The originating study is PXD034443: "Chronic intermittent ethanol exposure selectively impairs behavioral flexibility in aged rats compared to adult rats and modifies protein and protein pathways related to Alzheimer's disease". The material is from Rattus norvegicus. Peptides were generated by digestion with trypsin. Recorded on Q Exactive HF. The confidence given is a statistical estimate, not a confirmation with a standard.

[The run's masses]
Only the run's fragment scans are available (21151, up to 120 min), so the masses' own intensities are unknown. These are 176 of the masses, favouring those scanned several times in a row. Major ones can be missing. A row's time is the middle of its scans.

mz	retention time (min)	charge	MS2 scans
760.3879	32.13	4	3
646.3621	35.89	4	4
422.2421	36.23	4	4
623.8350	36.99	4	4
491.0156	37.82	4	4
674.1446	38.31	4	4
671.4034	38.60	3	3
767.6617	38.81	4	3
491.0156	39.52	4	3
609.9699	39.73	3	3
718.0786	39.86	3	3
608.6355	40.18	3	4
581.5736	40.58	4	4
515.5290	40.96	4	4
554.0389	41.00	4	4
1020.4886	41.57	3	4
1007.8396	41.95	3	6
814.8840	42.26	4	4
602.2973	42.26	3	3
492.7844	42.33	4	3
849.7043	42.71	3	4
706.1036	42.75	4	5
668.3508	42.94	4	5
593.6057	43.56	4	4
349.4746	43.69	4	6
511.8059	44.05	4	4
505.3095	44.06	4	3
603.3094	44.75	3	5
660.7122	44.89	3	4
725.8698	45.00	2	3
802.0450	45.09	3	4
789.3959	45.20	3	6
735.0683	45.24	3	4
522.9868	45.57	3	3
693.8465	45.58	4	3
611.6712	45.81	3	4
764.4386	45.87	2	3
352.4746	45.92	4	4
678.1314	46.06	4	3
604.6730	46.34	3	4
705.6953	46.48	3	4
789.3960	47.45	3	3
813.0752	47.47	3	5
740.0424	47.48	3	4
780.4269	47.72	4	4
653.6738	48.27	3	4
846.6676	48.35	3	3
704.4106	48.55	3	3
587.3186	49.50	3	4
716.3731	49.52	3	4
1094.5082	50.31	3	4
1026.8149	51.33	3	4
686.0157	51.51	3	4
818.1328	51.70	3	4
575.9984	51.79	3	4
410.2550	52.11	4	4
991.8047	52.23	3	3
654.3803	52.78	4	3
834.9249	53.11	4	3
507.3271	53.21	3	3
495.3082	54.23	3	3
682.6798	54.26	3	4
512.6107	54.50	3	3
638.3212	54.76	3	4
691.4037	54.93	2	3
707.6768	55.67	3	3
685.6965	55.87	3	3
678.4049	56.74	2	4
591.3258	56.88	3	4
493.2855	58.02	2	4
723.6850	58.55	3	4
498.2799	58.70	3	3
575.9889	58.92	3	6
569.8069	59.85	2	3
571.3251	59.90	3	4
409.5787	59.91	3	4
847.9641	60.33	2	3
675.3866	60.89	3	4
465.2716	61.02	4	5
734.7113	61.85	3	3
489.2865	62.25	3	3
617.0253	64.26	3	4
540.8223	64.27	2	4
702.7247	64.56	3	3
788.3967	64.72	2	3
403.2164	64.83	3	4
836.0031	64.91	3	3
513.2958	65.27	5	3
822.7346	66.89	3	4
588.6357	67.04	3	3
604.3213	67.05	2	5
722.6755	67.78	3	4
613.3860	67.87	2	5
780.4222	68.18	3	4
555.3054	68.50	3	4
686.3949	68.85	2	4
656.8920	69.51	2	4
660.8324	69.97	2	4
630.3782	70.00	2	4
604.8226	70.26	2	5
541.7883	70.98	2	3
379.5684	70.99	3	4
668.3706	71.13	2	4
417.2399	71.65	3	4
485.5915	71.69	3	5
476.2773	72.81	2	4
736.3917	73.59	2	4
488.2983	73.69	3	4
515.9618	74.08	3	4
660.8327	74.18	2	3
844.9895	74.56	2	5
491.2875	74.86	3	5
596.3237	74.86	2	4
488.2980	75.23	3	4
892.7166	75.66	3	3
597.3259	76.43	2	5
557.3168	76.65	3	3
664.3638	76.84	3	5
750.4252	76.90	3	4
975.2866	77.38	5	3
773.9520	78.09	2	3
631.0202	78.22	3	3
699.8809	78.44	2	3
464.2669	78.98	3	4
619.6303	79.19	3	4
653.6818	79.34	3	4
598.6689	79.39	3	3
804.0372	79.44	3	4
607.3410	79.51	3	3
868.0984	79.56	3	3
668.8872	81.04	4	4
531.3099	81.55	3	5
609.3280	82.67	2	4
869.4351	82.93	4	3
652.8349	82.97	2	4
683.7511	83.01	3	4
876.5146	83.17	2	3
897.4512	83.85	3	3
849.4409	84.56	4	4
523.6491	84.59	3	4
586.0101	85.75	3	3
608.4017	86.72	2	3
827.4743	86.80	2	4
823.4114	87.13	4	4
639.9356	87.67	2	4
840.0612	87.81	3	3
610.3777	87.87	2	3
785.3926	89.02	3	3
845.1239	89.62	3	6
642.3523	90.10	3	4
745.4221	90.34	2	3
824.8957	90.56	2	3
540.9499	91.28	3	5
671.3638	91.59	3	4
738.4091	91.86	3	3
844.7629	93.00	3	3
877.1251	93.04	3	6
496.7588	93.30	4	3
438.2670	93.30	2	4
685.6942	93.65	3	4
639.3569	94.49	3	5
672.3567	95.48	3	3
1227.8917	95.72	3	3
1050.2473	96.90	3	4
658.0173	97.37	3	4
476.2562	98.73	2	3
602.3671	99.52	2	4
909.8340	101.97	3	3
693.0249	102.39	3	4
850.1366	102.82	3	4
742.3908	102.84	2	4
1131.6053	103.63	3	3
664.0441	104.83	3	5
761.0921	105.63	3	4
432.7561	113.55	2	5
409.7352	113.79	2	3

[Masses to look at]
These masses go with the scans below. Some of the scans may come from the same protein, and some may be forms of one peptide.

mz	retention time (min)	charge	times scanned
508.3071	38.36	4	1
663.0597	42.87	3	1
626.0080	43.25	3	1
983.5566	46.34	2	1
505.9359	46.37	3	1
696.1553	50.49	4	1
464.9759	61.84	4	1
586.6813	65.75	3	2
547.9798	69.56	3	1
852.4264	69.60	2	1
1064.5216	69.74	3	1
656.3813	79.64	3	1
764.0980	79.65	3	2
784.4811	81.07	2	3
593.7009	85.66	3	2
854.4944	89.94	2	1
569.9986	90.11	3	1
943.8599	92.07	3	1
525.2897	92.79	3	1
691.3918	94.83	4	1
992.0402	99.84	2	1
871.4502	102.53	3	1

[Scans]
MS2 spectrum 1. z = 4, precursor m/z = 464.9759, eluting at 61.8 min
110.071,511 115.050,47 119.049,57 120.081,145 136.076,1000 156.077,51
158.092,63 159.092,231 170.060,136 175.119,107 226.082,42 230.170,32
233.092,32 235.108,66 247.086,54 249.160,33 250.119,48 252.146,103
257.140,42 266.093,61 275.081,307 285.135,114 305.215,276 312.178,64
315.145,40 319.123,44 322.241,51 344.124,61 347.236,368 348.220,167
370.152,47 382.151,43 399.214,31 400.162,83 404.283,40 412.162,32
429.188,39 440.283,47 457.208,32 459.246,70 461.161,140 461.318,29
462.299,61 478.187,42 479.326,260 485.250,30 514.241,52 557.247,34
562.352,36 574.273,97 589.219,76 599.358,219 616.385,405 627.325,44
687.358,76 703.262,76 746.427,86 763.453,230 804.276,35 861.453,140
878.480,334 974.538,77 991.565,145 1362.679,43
Ion assignments:
y1 +R	175.119
y2 +H	312.178
y3 +F	459.246
y4 +D	574.273
y5 +L	687.358
y1-17	158.092
y4-17	557.247
int. DFH	400.162
int. WQN	429.188
int. C[Carbamidomethyl]WQN	589.219
immonium H	110.071
immonium F	120.081
immonium Y	136.076
immonium W	159.092
cleaved tag	305.215
Peptide call: [TMTpro]-NC[Carbamidomethyl]WQNYLDFHR, probability 0.99

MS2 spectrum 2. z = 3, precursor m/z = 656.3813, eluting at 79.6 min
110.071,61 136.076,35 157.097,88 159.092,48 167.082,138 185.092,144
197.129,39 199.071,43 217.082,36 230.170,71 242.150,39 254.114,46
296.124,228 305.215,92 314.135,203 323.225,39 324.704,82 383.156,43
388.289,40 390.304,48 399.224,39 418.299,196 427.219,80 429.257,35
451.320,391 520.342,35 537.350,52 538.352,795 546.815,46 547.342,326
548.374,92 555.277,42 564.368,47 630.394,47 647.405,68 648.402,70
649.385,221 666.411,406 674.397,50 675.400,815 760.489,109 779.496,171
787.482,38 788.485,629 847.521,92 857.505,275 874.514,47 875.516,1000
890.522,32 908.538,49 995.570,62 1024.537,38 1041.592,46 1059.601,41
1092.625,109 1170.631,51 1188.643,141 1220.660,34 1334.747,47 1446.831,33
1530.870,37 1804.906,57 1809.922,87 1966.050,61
Ion assignments:
y1 +K[TMTpro]	451.320
y2 +S	538.352
y3 +Q	666.411
y4 +L	779.496
y5 +E	908.538
y6 +S	995.570
y7 +P	1092.625
y7^2+	546.815
b1 +[TMTpro]-L	418.299
b2 +E	547.342
b3 +Q	675.400
b4 +L	788.485
b5 +S	875.516
b7 +PS	1059.601
b8 +E	1188.643
y2-18	520.342
y3-18	648.402
y3-17	649.385
y3-18^2+	324.704
y5-18	890.522
b5-18	857.505
b7-18	1041.592
b8-18	1170.631
a1	390.304
a3	647.405
a4	760.489
a5	847.521
int. SP-28	157.097
int. SP-18	167.082
int. SP	185.092
int. SE-18	199.071
int. SE	217.082
int. QL	242.150
int. PSE-18	296.124
int. PSE	314.135
int. PSEL	427.219
int. PSELQ	555.277
cleaved tag	305.215
Peptide call: [TMTpro]-LEQLSPSELQSK[TMTpro], probability 0.99

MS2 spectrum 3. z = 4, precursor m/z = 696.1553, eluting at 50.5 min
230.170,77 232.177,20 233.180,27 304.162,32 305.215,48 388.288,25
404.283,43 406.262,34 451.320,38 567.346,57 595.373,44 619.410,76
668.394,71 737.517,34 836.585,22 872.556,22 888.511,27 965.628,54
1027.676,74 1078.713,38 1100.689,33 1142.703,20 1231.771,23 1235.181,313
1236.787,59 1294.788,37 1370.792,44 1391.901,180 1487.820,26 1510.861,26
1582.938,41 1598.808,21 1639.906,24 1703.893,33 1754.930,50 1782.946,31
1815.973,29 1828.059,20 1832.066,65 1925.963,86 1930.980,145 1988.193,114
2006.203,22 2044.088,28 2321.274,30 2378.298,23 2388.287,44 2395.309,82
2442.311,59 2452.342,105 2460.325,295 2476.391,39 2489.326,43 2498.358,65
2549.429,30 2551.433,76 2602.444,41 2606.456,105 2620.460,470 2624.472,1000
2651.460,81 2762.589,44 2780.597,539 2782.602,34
Ion assignments:
y1 +K[TMTpro]	451.320
y3 +GS	595.373
y4 +K[TMTpro]	1027.676
y5 +D	1142.703
y8 +SEE	1487.820
y10 +SE	1703.893
b1 +[TMTpro]-K[TMTpro]	737.517
b2 +V	836.585
b3 +E	965.628
b4 +L	1078.713
b6 +SE	1294.788
b8 +SE	1510.861
b9 +E	1639.906
b10 +D	1754.930
cleaved tag	305.215
Peptide call: [TMTpro]-K[TMTpro]VELSESEEDK[TMTpro]GSK[TMTpro], probability 0.90

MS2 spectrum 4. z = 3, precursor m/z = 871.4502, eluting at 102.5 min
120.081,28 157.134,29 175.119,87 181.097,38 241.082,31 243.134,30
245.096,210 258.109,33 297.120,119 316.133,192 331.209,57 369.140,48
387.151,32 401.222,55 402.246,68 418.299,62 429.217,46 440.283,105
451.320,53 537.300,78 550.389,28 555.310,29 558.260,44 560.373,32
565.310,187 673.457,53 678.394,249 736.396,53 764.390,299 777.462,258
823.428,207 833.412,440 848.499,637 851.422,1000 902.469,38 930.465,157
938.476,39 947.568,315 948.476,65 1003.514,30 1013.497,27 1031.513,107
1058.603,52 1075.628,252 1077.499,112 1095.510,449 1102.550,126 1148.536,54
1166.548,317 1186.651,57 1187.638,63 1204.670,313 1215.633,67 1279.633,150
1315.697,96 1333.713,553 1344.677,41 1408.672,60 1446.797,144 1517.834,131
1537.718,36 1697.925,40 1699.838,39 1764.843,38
Ion assignments:
y1 +R	175.119
y3 +GV	331.209
y4 +A	402.246
y5 +Y	565.310
y6 +I	678.394
y7 +V	777.462
y8 +A	848.499
y9 +V	947.568
y10 +Q	1075.628
y11 +E	1204.670
y12 +E	1333.713
y13 +I	1446.797
y14 +A	1517.834
b4	764.390
b5 +S	851.422
b6 +P	948.476
b7 +M[Oxidation]	1095.510
b8 +A	1166.548
b9 +I	1279.633
b10 +E	1408.672
b11 +E	1537.718
b13 +QV	1764.843
y10-17	1058.603
y11-18	1186.651
y11-17	1187.638
y12-18	1315.697
y16-64	1697.925
b5-18	833.412
b6-18	930.465
b7-64	1031.513
b7-18	1077.499
b8-64	1102.550
b8-18	1148.536
b9-64	1215.633
b10-64	1344.677
a4	736.396
a5	823.428
int. IE	243.134
int. PM[Oxidation]	245.096
int. EQ	258.109
int. PM[Oxidation]A	316.133
int. EEQ-18	369.140
int. EEQ	387.151
int. PM[Oxidation]AI	429.217
int. PM[Oxidation]AIE	558.260
Peptide call: [TMTpro]-QGQ[Ammonia-loss]YSPM[Oxidation]AIEEQVAVIYAGVR, probability 0.35; or [TMTpro]-Q[Ammonia-loss]GQYSPM[Oxidation]AIEEQVAVIYAGVR, probability 0.35; or another sequence or form, probability 0.30

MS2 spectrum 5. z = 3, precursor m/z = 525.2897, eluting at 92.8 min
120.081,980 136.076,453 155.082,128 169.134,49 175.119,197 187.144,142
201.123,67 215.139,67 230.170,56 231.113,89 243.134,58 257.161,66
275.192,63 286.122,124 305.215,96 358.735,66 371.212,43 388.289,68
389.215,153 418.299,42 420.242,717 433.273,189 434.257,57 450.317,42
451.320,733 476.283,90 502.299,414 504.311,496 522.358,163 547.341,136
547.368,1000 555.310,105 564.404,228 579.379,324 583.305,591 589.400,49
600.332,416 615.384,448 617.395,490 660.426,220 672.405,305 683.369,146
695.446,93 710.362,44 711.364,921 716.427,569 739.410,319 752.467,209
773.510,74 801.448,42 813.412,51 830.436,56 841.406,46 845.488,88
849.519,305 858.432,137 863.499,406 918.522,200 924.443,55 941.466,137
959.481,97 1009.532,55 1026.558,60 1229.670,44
Ion assignments:
y1 +R	175.119
y3 +DV	389.215
y4 +L	502.299
y5 +I	615.384
y6 +T	716.427
y7 +F	863.499
b1 +[TMTpro]-D	420.242
b2 +Y	583.305
b3 +Q	711.364
b4 +F	858.432
b5 +T	959.481
y2-17	257.161
y7-18	845.488
b4-17	841.406
b5-18	941.466
a2	555.310
a3	683.369
a4	830.436
int. TI-28	187.144
int. TI	215.139
immonium F	120.081
immonium Y	136.076
cleaved tag	305.215
Peptide call: [TMTpro]-DYQFTILDVR, probability 0.99

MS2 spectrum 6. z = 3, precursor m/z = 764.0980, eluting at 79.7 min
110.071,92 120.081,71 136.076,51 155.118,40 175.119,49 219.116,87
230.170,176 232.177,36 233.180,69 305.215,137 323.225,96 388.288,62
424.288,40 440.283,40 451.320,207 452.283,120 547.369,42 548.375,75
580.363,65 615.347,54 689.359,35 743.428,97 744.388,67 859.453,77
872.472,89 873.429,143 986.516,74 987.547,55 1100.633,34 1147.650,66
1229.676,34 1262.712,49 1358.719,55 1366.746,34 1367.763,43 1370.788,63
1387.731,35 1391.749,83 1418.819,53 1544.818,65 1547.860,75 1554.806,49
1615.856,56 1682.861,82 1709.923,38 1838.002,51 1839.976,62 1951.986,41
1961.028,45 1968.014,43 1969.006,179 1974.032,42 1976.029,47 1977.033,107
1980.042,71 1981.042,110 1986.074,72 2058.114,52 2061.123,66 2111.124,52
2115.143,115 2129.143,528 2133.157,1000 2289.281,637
Ion assignments:
y1 +K[TMTpro]	451.320
y2 +E	580.363
y3 +Y	743.428
y4 +E	872.472
b1 +[TMTpro]-F	452.283
b2 +Y	615.347
b3 +E	744.388
b4 +E	873.429
b5 +I	986.516
b6 +K[TMTpro]	1418.819
b7 +E	1547.860
b9 +YE	1839.976
a1	424.288
immonium F	120.081
immonium Y	136.076
cleaved tag	305.215
Peptide call: [TMTpro]-FYEEIK[TMTpro]EYEK[TMTpro], probability 0.99

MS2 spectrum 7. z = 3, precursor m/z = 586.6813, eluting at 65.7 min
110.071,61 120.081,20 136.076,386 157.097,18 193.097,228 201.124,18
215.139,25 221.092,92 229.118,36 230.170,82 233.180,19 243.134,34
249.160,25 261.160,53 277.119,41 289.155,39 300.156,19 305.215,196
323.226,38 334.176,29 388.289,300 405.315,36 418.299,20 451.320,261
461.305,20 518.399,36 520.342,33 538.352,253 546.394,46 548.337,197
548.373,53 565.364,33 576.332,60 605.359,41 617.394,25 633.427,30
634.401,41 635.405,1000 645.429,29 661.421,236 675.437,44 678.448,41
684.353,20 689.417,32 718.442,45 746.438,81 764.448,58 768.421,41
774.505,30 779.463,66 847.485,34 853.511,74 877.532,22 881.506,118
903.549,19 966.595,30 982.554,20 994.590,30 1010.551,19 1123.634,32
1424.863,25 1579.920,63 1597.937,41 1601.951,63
Ion assignments:
y1 +K[TMTpro]	451.320
y2 +S	538.352
y3 +P	635.405
y4 +E	764.448
y5 +L	877.532
y7 +DK[TMTpro]	1424.863
b2 +GY	221.092
b3 +L	334.176
b5 +DK[TMTpro]	881.506
b6 +L	994.590
b7 +E	1123.634
y2-18	520.342
y3-18	617.394
y4-18	746.438
a2	193.097
a5	853.511
a6	966.595
int. LD-28	201.124
int. LE-28	215.139
int. LD	229.118
int. LE	243.134
int. K[TMTpro]L-28	518.399
int. K[TMTpro]L	546.394
int. DK[TMTpro]	548.337
int. LDK[TMTpro]	661.421
int. K[TMTpro]LE	675.437
int. LDK[TMTpro]L	774.505
immonium Y	136.076
cleaved tag	305.215
Peptide call: GYLDK[TMTpro]LEPSK[TMTpro], probability 0.99

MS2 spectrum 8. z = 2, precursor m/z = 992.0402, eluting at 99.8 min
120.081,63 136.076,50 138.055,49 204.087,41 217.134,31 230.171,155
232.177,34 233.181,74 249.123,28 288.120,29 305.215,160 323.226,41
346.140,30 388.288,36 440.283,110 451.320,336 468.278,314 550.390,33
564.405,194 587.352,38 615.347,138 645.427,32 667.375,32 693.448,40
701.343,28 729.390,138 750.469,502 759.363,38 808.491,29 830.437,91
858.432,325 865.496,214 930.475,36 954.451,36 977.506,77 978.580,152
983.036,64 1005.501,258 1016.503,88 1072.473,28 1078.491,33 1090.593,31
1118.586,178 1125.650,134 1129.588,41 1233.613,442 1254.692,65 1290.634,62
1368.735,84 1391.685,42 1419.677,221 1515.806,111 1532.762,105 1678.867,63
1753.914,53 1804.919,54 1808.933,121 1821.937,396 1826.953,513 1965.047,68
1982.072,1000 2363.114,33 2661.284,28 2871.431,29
Ion assignments:
y1 +K[TMTpro]	451.320
y2 +L	564.405
y3 +E	693.448
y4 +G	750.469
y5 +D	865.496
y6 +L	978.580
y7 +F	1125.650
y8 +E	1254.692
y9 +N	1368.735
y10 +F	1515.806
b1 +[TMTpro]-Y	468.278
b2 +F	615.347
b3 +N	729.390
b4 +E	858.432
b5 +F	1005.501
b6 +L	1118.586
b7 +D	1233.613
b8 +G	1290.634
b9 +E	1419.677
b10 +L	1532.762
a1	440.283
a2	587.352
a5	977.506
a6	1090.593
a9	1391.685
parent-18^2+	983.036
immonium F	120.081
immonium Y	136.076
cleaved tag	305.215
Peptide call: [TMTpro]-YFNEFLDGELK[TMTpro], probability 0.99
Looks chimeric with: [TMTpro]-SFQYADIYEQM[Oxidation]MLTGLGPAC[Carbamidomethyl]PTR (3+), giving b3 667.375, y6 701.343, b4 830.437, b6 1016.503, b7 1129.588

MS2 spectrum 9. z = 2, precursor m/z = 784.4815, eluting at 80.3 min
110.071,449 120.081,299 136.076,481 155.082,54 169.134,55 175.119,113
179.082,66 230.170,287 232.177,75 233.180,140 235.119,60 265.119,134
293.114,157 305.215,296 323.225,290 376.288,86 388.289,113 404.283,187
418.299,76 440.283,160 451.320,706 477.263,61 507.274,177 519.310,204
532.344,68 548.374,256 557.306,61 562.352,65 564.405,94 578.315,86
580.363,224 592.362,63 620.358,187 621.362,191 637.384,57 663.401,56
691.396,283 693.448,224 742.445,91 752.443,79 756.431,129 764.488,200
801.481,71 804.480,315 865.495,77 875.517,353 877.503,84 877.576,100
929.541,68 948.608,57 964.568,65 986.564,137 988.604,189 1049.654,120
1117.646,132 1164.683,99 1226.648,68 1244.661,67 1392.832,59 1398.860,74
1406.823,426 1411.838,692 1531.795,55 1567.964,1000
Ion assignments:
y1 +K[TMTpro]	451.320
y2 +E	580.363
y3 +L	693.448
y4 +A	764.488
y5 +L	877.576
y6 +A	948.608
y7 +T	1049.654
y8 +D	1164.683
b1 +[TMTpro]-V	404.283
b2 +D	519.310
b3 +T	620.358
b4 +A	691.396
b5 +L	804.480
b6 +A	875.517
b7 +L	988.604
b8 +E	1117.646
y2-18	562.352
a1	376.288
a3	592.362
a4	663.401
parent	1567.964
cleaved tag	305.215
Peptide call: [TMTpro]-VDTALALEK[TMTpro], probability 0.99

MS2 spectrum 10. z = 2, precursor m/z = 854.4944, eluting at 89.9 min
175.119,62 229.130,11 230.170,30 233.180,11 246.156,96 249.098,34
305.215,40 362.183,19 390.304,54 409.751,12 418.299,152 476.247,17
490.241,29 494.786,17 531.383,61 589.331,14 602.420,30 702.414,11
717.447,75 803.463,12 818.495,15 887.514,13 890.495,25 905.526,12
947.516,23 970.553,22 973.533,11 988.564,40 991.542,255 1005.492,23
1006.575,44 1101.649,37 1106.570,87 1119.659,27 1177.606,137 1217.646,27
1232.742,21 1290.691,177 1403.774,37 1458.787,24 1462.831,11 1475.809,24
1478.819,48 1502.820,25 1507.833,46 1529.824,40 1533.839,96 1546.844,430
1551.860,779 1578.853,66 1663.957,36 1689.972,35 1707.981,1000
Ion assignments:
y1 +R	175.119
y2 +A	246.156
y4 +TE	476.247
y5 +I	589.331
y6 +I	702.414
y7 +T	803.463
y8 +S	890.495
y9 +T	991.542
y10 +D	1106.570
y11 +A	1177.606
y12 +I	1290.691
b1 +[TMTpro]-L	418.299
b2 +I	531.383
b3 +A	602.420
b4 +D	717.447
b5 +T	818.495
b6 +S	905.526
b7 +T	1006.575
b8 +I	1119.659
b9 +I	1232.742
b11 +TE	1462.831
y2-17	229.130
y9-18	973.533
b6-18	887.514
b7-18	988.564
b8-18	1101.649
a1	390.304
parent	1707.981
cleaved tag	305.215
Peptide call: [TMTpro]-LIADTSTIITEAR, probability 0.99

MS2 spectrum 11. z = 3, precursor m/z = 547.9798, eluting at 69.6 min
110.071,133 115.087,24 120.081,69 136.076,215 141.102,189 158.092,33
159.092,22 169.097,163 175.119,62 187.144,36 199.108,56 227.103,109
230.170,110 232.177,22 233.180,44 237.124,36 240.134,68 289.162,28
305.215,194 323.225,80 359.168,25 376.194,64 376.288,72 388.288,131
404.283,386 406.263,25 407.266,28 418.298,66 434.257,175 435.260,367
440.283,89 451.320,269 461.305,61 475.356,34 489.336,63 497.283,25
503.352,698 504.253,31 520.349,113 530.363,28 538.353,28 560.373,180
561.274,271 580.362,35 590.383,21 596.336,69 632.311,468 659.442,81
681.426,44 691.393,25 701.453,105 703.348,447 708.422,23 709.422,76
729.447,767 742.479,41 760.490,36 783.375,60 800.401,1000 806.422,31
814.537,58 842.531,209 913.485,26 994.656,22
Ion assignments:
y1 +R	175.119
y3 +GG	289.162
y4 +S	376.194
y5 +Q	504.253
y6 +G	561.274
y7 +A	632.311
y8 +A	703.348
y9 +P	800.401
y10 +L	913.485
b1 +[TMTpro]-V	404.283
b2 +V	503.352
b4 +PE	729.447
b5 +L	842.531
y1-17	158.092
y4-17	359.168
y9-17	783.375
a1	376.288
a2	475.356
a4	701.453
a5	814.537
int. PA-28	141.102
int. PA	169.097
int. PE-28	199.108
int. PE	227.103
int. PAA	240.134
cleaved tag	305.215
Peptide call: [TMTpro]-VVPELPAAGQSGGR, probability 0.99

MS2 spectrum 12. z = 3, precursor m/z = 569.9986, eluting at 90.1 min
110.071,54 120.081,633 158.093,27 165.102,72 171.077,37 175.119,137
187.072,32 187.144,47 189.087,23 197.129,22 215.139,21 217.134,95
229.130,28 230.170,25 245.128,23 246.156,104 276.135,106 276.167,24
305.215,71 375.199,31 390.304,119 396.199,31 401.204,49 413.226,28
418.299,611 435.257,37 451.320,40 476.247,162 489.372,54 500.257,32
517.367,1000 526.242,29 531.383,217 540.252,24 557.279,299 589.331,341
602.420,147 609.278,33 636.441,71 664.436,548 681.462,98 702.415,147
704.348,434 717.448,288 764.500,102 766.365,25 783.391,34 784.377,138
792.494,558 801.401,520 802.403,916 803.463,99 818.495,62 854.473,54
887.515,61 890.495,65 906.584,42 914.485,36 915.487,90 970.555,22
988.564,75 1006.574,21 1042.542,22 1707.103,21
The same neutral mass as scan 10, in a different charge state and at about the same time. The peaks in common include scan 10's b7, y1, y2, y4, y5, y6, y7 and y8.
Ion assignments:
y1 +R	175.119
y2 +A	246.156
y3 +E	375.199
y4 +T	476.247
y5 +I	589.331
y6 +I	702.415
y7 +T	803.463
y8 +S	890.495
b1 +[TMTpro]-L	418.299
b2 +I	531.383
b3 +A	602.420
b4 +D	717.448
b5 +T	818.495
b7 +ST	1006.574
y1-17	158.093
y2-17	229.130
b6-18	887.515
b7-18	988.564
a1	390.304
int. IADT	401.204
cleaved tag	305.215
Peptide call: [TMTpro]-LIADTSTIITEAR, probability 0.99

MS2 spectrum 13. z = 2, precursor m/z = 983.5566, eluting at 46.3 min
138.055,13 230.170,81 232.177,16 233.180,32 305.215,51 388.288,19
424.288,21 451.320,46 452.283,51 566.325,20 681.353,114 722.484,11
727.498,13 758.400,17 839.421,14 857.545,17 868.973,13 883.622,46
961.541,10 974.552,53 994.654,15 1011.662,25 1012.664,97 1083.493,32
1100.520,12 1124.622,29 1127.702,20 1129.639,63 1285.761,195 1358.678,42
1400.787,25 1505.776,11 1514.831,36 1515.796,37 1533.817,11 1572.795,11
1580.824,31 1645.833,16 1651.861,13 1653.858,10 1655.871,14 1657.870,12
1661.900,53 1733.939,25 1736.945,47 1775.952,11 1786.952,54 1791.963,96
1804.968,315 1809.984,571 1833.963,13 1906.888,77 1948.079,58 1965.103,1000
Ion assignments:
y1 +K[TMTpro]	451.320
y2 +K[TMTpro]	883.622
y3 +E	1012.664
y4 +D	1127.702
y6 +GT	1285.761
y7 +D	1400.787
y8 +N	1514.831
b1 +[TMTpro]-F	452.283
b2 +N	566.325
b3 +D	681.353
b5 +GT	839.421
b7 +DE	1083.493
b8 +K[TMTpro]	1515.796
b8^2+	758.400
y3-18	994.654
a1	424.288
parent-18^2+	974.552
cleaved tag	305.215
Peptide call: [TMTpro]-FNDGTDEK[TMTpro]K[TMTpro], probability 0.99

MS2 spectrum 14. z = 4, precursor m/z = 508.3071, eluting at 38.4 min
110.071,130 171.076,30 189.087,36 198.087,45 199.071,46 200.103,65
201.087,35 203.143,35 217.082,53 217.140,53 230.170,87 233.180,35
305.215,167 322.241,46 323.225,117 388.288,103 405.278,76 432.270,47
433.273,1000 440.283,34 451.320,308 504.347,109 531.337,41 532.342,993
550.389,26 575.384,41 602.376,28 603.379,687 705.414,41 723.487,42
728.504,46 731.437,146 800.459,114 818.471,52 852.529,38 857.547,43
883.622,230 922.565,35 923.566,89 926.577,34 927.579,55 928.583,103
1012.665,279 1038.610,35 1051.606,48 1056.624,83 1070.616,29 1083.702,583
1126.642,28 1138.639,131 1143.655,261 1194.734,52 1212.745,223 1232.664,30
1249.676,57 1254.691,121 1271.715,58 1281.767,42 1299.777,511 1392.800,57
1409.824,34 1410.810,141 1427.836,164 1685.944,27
Ion assignments:
y1 +K[TMTpro]	451.320
y2 +K[TMTpro]	883.622
y3 +E	1012.665
y4 +A	1083.702
y5 +E	1212.745
y6 +S	1299.777
y7 +Q	1427.836
b1 +[TMTpro]-Q	433.273
b2 +V	532.342
b3 +A	603.379
b4 +Q	731.437
b5 +S	818.471
y5-18	1194.734
y6-18	1281.767
y7-18	1409.824
y7-17	1410.810
y7-18^2+	705.414
b5-18	800.459
a1	405.278
a2	504.347
a3	575.384
int. SE-28	189.087
int. SE-18	199.071
int. AQ	200.103
int. EA	201.087
int. SE	217.082
cleaved tag	305.215
Peptide call: [TMTpro]-QVAQSEAEK[TMTpro]K[TMTpro], probability 0.99

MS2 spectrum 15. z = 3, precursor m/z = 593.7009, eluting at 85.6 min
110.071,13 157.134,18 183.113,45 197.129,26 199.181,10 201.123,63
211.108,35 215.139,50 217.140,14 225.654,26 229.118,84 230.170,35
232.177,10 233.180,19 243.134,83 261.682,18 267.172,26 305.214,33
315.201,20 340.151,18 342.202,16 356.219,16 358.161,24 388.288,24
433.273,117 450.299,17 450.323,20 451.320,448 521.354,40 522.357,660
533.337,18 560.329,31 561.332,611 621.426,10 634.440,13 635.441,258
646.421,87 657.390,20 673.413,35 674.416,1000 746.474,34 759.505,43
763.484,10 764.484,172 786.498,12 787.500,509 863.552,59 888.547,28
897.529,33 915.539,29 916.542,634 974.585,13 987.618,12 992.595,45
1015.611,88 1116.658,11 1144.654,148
Ion assignments:
y1 +K[TMTpro]	451.320
y2 +A	522.357
y2^2+	261.682
y3 +I	635.441
y4 +E	764.484
y5 +V	863.552
y6 +E	992.595
b1 +[TMTpro]-Q	433.273
b2 +Q	561.332
b3 +L	674.416
b4 +I	787.500
b5 +E	916.542
b6 +V	1015.611
b7 +E	1144.654
y4-18	746.474
y6-18	974.585
b3-17	657.390
a2	533.337
a3	646.421
a4	759.505
a5	888.547
a6	987.618
a7	1116.658
int. EV-28	201.123
int. EV-18	211.108
int. IE-28	215.139
int. EV	229.118
int. IE	243.134
int. EVE-18	340.151
int. IEV	342.202
int. LIE	356.219
int. EVE	358.161
cleaved tag	305.214
Peptide call: [TMTpro]-QQLIEVEIAK[TMTpro], probability 0.99

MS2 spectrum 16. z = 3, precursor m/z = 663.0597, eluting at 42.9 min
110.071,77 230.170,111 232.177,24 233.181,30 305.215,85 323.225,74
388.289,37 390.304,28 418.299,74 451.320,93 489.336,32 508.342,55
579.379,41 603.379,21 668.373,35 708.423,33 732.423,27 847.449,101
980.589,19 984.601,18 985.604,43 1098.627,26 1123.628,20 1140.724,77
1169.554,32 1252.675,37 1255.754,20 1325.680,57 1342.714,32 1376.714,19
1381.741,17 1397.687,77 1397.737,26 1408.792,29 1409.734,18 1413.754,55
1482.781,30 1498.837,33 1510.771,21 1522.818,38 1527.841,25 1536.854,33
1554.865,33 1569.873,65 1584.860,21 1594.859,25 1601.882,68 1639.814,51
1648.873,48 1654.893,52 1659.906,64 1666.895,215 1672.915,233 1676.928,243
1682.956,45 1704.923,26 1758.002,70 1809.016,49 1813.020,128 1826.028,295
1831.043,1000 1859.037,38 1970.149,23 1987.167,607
Ion assignments:
y1 +K[TMTpro]	451.320
y2 +Q	579.379
y3 +E	708.423
y4 +K[TMTpro]	1140.724
y5 +D	1255.754
y7 +NE	1498.837
y8 +A	1569.873
b1 +[TMTpro]-L	418.299
b2 +A	489.336
b3 +N	603.379
b4 +E	732.423
b5 +D	847.449
b7 +K[TMTpro]E	1408.792
b8 +Q	1536.854
a1	390.304
parent	1987.167
cleaved tag	305.215
Peptide call: [TMTpro]-LANEDK[TMTpro]EQK[TMTpro], probability 0.90

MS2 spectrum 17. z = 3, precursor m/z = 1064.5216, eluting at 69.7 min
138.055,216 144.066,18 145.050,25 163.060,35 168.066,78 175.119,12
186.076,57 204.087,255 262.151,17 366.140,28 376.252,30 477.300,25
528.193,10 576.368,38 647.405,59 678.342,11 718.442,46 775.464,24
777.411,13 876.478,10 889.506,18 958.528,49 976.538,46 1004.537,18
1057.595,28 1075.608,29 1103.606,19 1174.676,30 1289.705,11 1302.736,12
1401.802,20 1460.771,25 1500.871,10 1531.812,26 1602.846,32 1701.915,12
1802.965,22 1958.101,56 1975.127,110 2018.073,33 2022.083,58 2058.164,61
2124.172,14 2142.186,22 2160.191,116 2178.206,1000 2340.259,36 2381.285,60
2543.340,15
Ion assignments:
y1 +R	175.119
y2 +S	262.151
b1 +[TMTpro]-A	376.252
b2 +T	477.300
b3 +V	576.368
b4 +A	647.405
b5 +A	718.442
b6 +G	775.464
b7 +N	889.506
b8 +S	976.538
b9 +V	1075.608
b10 +V	1174.676
b11 +Q	1302.736
b12 +V	1401.802
b13 +V	1500.871
b8-18	958.528
b9-18	1057.595
HexNAc fragment oxonium	138.055
HexNAc fragment oxonium	144.066
HexNAc-2H2O oxonium	168.066
HexNAc-H2O oxonium	186.076
HexNAc oxonium	204.087
HexHexNAc oxonium	366.140
Hex2HexNAc oxonium	528.193
Y0	1975.127
Y1	2178.206
Y2	2381.285
Y3	2543.340
Peptide call: [TMTpro]-ATVAAGNSVVQVVN[Glycan:HexNAc2Hex5]VSR, probability 0.90

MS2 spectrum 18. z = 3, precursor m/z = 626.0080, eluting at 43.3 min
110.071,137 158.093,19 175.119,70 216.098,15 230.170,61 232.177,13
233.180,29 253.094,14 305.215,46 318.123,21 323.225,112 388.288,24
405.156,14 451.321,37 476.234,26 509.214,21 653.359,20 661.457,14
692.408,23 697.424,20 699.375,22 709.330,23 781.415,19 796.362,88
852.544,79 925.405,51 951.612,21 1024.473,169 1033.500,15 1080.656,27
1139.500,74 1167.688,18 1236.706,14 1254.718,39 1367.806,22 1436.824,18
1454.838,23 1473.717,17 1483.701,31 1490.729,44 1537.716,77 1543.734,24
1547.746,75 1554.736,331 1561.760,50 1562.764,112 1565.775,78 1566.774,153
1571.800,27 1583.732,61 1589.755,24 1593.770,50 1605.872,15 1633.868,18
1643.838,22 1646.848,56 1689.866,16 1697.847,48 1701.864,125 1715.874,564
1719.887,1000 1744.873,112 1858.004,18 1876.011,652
Ion assignments:
y1 +R	175.119
y4 +SSC[Carbamidomethyl]	509.214
y6 +SL	709.330
y7 +S	796.362
y8 +E	925.405
y9 +V	1024.473
y10 +D	1139.500
b2 +[TMTpro]-K[TMTpro]D	852.544
b3 +V	951.612
b4 +E	1080.656
b5 +S	1167.688
b6 +S	1254.718
b7 +L	1367.806
b8 +S	1454.838
y1-17	158.093
y2-17	318.123
y3-17	405.156
b6-18	1236.706
b8-18	1436.824
parent	1876.011
cleaved tag	305.215
Peptide call: [TMTpro]-K[TMTpro]DVESSLSSC[Carbamidomethyl]R, probability 0.99

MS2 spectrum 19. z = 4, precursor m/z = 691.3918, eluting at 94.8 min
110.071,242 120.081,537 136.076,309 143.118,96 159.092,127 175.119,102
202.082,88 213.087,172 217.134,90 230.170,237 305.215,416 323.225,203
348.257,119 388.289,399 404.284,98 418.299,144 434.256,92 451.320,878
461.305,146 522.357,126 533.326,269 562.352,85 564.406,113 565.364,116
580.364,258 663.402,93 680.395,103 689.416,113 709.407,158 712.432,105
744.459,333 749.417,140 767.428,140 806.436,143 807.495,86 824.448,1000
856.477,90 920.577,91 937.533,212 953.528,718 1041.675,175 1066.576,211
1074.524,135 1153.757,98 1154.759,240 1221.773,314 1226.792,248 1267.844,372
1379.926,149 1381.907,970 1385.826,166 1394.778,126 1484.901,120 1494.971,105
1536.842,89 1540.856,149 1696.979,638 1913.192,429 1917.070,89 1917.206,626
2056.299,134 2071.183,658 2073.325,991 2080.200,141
Ion assignments:
y1 +K[TMTpro]	451.320
y2 +E	580.364
y3 +E	709.407
y4 +F	856.477
y5 +P	953.528
y6 +K[TMTpro]	1385.826
y7 +V	1484.901
y9 +PD	1696.979
b1 +[TMTpro]-L	418.299
b2 +D	533.326
b3 +F	680.395
b4 +S	767.428
b5 +G	824.448
b6 +I	937.533
b7 +E	1066.576
y2-18	562.352
b4-18	749.417
b5-18	806.436
int. PDVK[TMTpro]	744.459
immonium F	120.081
cleaved tag	305.215
Peptide call: [TMTpro]-LDFSGIEPDVK[TMTpro]PFEEK[TMTpro], probability 0.99

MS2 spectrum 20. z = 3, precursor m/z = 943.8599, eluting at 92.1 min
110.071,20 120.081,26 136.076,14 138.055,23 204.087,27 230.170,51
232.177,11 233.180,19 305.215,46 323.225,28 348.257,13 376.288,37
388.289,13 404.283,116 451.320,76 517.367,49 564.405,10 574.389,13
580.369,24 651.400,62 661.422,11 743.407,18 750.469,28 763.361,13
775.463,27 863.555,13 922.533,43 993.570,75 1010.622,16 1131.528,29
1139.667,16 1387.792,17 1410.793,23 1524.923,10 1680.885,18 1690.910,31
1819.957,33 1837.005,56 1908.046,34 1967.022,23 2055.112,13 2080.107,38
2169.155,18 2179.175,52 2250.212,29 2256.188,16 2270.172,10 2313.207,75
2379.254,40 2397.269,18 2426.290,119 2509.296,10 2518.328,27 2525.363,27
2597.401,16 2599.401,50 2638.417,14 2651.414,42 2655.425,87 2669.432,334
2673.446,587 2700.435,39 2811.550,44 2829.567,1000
Ion assignments:
y1 +K[TMTpro]	451.320
y2 +E	580.369
y3 +A	651.400
y4 +V	750.469
y5 +L	863.555
y6 +F	1010.622
y7 +E	1139.667
y9 +RD	1410.793
y13	1837.005
y14 +A	1908.046
y15 +F	2055.112
y16 +N	2169.155
y17 +S	2256.188
y18 +G	2313.207
y19 +I	2426.290
b1 +[TMTpro]-V	404.283
b2 +I	517.367
b3 +G	574.389
b4 +S	661.422
b5 +N	775.463
b6 +F	922.533
b7 +A	993.570
b13	1690.910
b14 +E	1819.957
b15 +F	1967.022
b16 +L	2080.107
b17 +V	2179.175
b18 +A	2250.212
b19 +E	2379.254
a1	376.288
parent	2829.567
immonium F	120.081
cleaved tag	305.215
Peptide call: [TMTpro]-VIGSNFAPTVERDEFLVAEK[TMTpro], probability 0.99

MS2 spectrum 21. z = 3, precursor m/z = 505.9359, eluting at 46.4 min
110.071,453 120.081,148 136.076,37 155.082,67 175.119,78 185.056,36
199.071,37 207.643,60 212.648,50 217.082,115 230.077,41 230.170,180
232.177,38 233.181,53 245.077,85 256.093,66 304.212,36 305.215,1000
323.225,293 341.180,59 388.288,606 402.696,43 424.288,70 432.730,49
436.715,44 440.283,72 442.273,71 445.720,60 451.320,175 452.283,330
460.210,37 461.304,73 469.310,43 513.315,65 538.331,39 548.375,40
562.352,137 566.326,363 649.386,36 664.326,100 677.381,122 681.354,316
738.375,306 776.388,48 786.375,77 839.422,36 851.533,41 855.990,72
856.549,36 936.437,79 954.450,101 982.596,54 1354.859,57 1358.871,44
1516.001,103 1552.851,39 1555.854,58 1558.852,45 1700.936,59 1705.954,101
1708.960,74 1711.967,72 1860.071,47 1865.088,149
Relative to scan 13, the neutral mass is about 450.31 Da lighter. The peaks in common include that scan's b1, b2, b3, b5 and y1. Shifted by that mass: that scan's y3 to 562.352 (y2 here), y4 to 677.381 (y3 here).
Ion assignments:
y1 +K[TMTpro]	451.320
y2 +E[Dehydrated]	562.352
y3 +D	677.381
b1 +[TMTpro]-F	452.283
b2 +N	566.326
b3 +D	681.354
b4 +G	738.375
b5 +T	839.422
b6 +D	954.450
b3-17	664.326
b6-18	936.437
a1	424.288
a2	538.331
immonium F	120.081
cleaved tag	305.215
Peptide call: [TMTpro]-FNDGTDE[Dehydrated]K[TMTpro], probability 0.90

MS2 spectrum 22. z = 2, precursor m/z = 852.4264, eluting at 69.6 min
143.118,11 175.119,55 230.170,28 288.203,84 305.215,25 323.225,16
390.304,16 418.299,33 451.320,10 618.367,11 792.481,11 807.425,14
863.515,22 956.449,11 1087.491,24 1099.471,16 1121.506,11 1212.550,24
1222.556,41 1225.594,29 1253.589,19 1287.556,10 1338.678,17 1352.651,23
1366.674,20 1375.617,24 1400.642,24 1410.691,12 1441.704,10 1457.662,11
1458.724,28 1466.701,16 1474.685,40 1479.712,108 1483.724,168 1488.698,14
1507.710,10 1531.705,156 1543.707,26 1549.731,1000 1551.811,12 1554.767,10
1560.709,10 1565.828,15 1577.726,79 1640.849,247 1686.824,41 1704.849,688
Ion assignments:
y1 +R	175.119
y2 +L	288.203
b1 +[TMTpro]-I	418.299
b5	792.481
b6 +A	863.515
y10-64	1121.506
y11-64	1222.556
b10-64	1352.651
a1	390.304
cleaved tag	305.215
Peptide call: [TMTpro]-ITTTAAC[Carbamidomethyl]MM[Oxidation]DLR, probability 0.55; or [TMTpro]-ITTTAAC[Carbamidomethyl]M[Oxidation]MDLR, probability 0.35

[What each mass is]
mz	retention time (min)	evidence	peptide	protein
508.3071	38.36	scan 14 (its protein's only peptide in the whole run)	[TMTpro]-QVAQSEAEK[TMTpro]K[TMTpro]	Zc3h15 (rests on one peptide)
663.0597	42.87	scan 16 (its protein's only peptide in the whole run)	[TMTpro]-LANEDK[TMTpro]EQK[TMTpro]	Crocc (rests on one peptide)
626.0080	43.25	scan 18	[TMTpro]-K[TMTpro]DVESSLSSC[Carbamidomethyl]R	Abca1
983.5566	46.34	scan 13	[TMTpro]-FNDGTDEK[TMTpro]K[TMTpro]	Atp5f1a
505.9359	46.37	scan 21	[TMTpro]-FNDGTDE[Dehydrated]K[TMTpro]	Atp5f1a
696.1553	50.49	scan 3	[TMTpro]-K[TMTpro]VELSESEEDK[TMTpro]GSK[TMTpro]	Srrm1
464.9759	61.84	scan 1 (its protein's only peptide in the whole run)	[TMTpro]-NC[Carbamidomethyl]WQNYLDFHR	Cox6b1 (rests on one peptide)
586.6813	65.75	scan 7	GYLDK[TMTpro]LEPSK[TMTpro]	Atp5f1a
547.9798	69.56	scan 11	[TMTpro]-VVPELPAAGQSGGR	Abca1
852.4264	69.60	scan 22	[TMTpro]-ITTTAAC[Carbamidomethyl]MM[Oxidation]DLR (site uncertain)	Gabrb2 (or a close relative)
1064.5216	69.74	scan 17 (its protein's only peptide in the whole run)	[TMTpro]-ATVAAGNSVVQVVN[Glycan:HexNAc2Hex5]VSR	KIAA1549 homolog (D3Z9D0) (rests on one peptide)
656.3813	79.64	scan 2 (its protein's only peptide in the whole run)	[TMTpro]-LEQLSPSELQSK[TMTpro]	Selenoo (rests on one peptide)
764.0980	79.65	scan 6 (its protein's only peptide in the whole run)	[TMTpro]-FYEEIK[TMTpro]EYEK[TMTpro]	Grk3 (rests on one peptide)
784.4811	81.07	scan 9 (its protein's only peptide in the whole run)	[TMTpro]-VDTALALEK[TMTpro]	Shd (rests on one peptide)
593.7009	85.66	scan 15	[TMTpro]-QQLIEVEIAK[TMTpro]	Mtcl3
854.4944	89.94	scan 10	[TMTpro]-LIADTSTIITEAR	Mtcl3
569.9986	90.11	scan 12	[TMTpro]-LIADTSTIITEAR	Mtcl3
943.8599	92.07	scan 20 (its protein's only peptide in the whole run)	[TMTpro]-VIGSNFAPTVERDEFLVAEK[TMTpro]	Tubgcp3 (rests on one peptide)
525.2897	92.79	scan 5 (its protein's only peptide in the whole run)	[TMTpro]-DYQFTILDVR	Hccs (rests on one peptide)
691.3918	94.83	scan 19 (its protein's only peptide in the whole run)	[TMTpro]-LDFSGIEPDVK[TMTpro]PFEEK[TMTpro]	Dock11 (rests on one peptide)
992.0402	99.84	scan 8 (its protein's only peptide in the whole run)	[TMTpro]-YFNEFLDGELK[TMTpro]	Exoc5 (rests on one peptide)
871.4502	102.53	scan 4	[TMTpro]-QGQ[Ammonia-loss]YSPM[Oxidation]AIEEQVAVIYAGVR (only a guess)	Atp5f1a, if the peptide is right

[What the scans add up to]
- Scans 7, 13 and 21: 3 peptides of ATP synthase F(1) complex subunit alpha, mitochondrial (Atp5f1a, P15999). These scans cover residues 232-240 and 494-503 of its 553 residues. Scan 4 may belong here too.
- Scans 10, 12 and 15: 2 peptides of MTCL family member 3 (Mtcl3, A0ABK0L8H3). These scans cover residues 471-480 and 829-841 of its 974 residues.
- Scans 11 and 18: 2 peptides of P-type phospholipid transporter (Abca1, A0A8I5ZLK5). These scans cover residues 1133-1143 and 1155-1168 of its 2263 residues.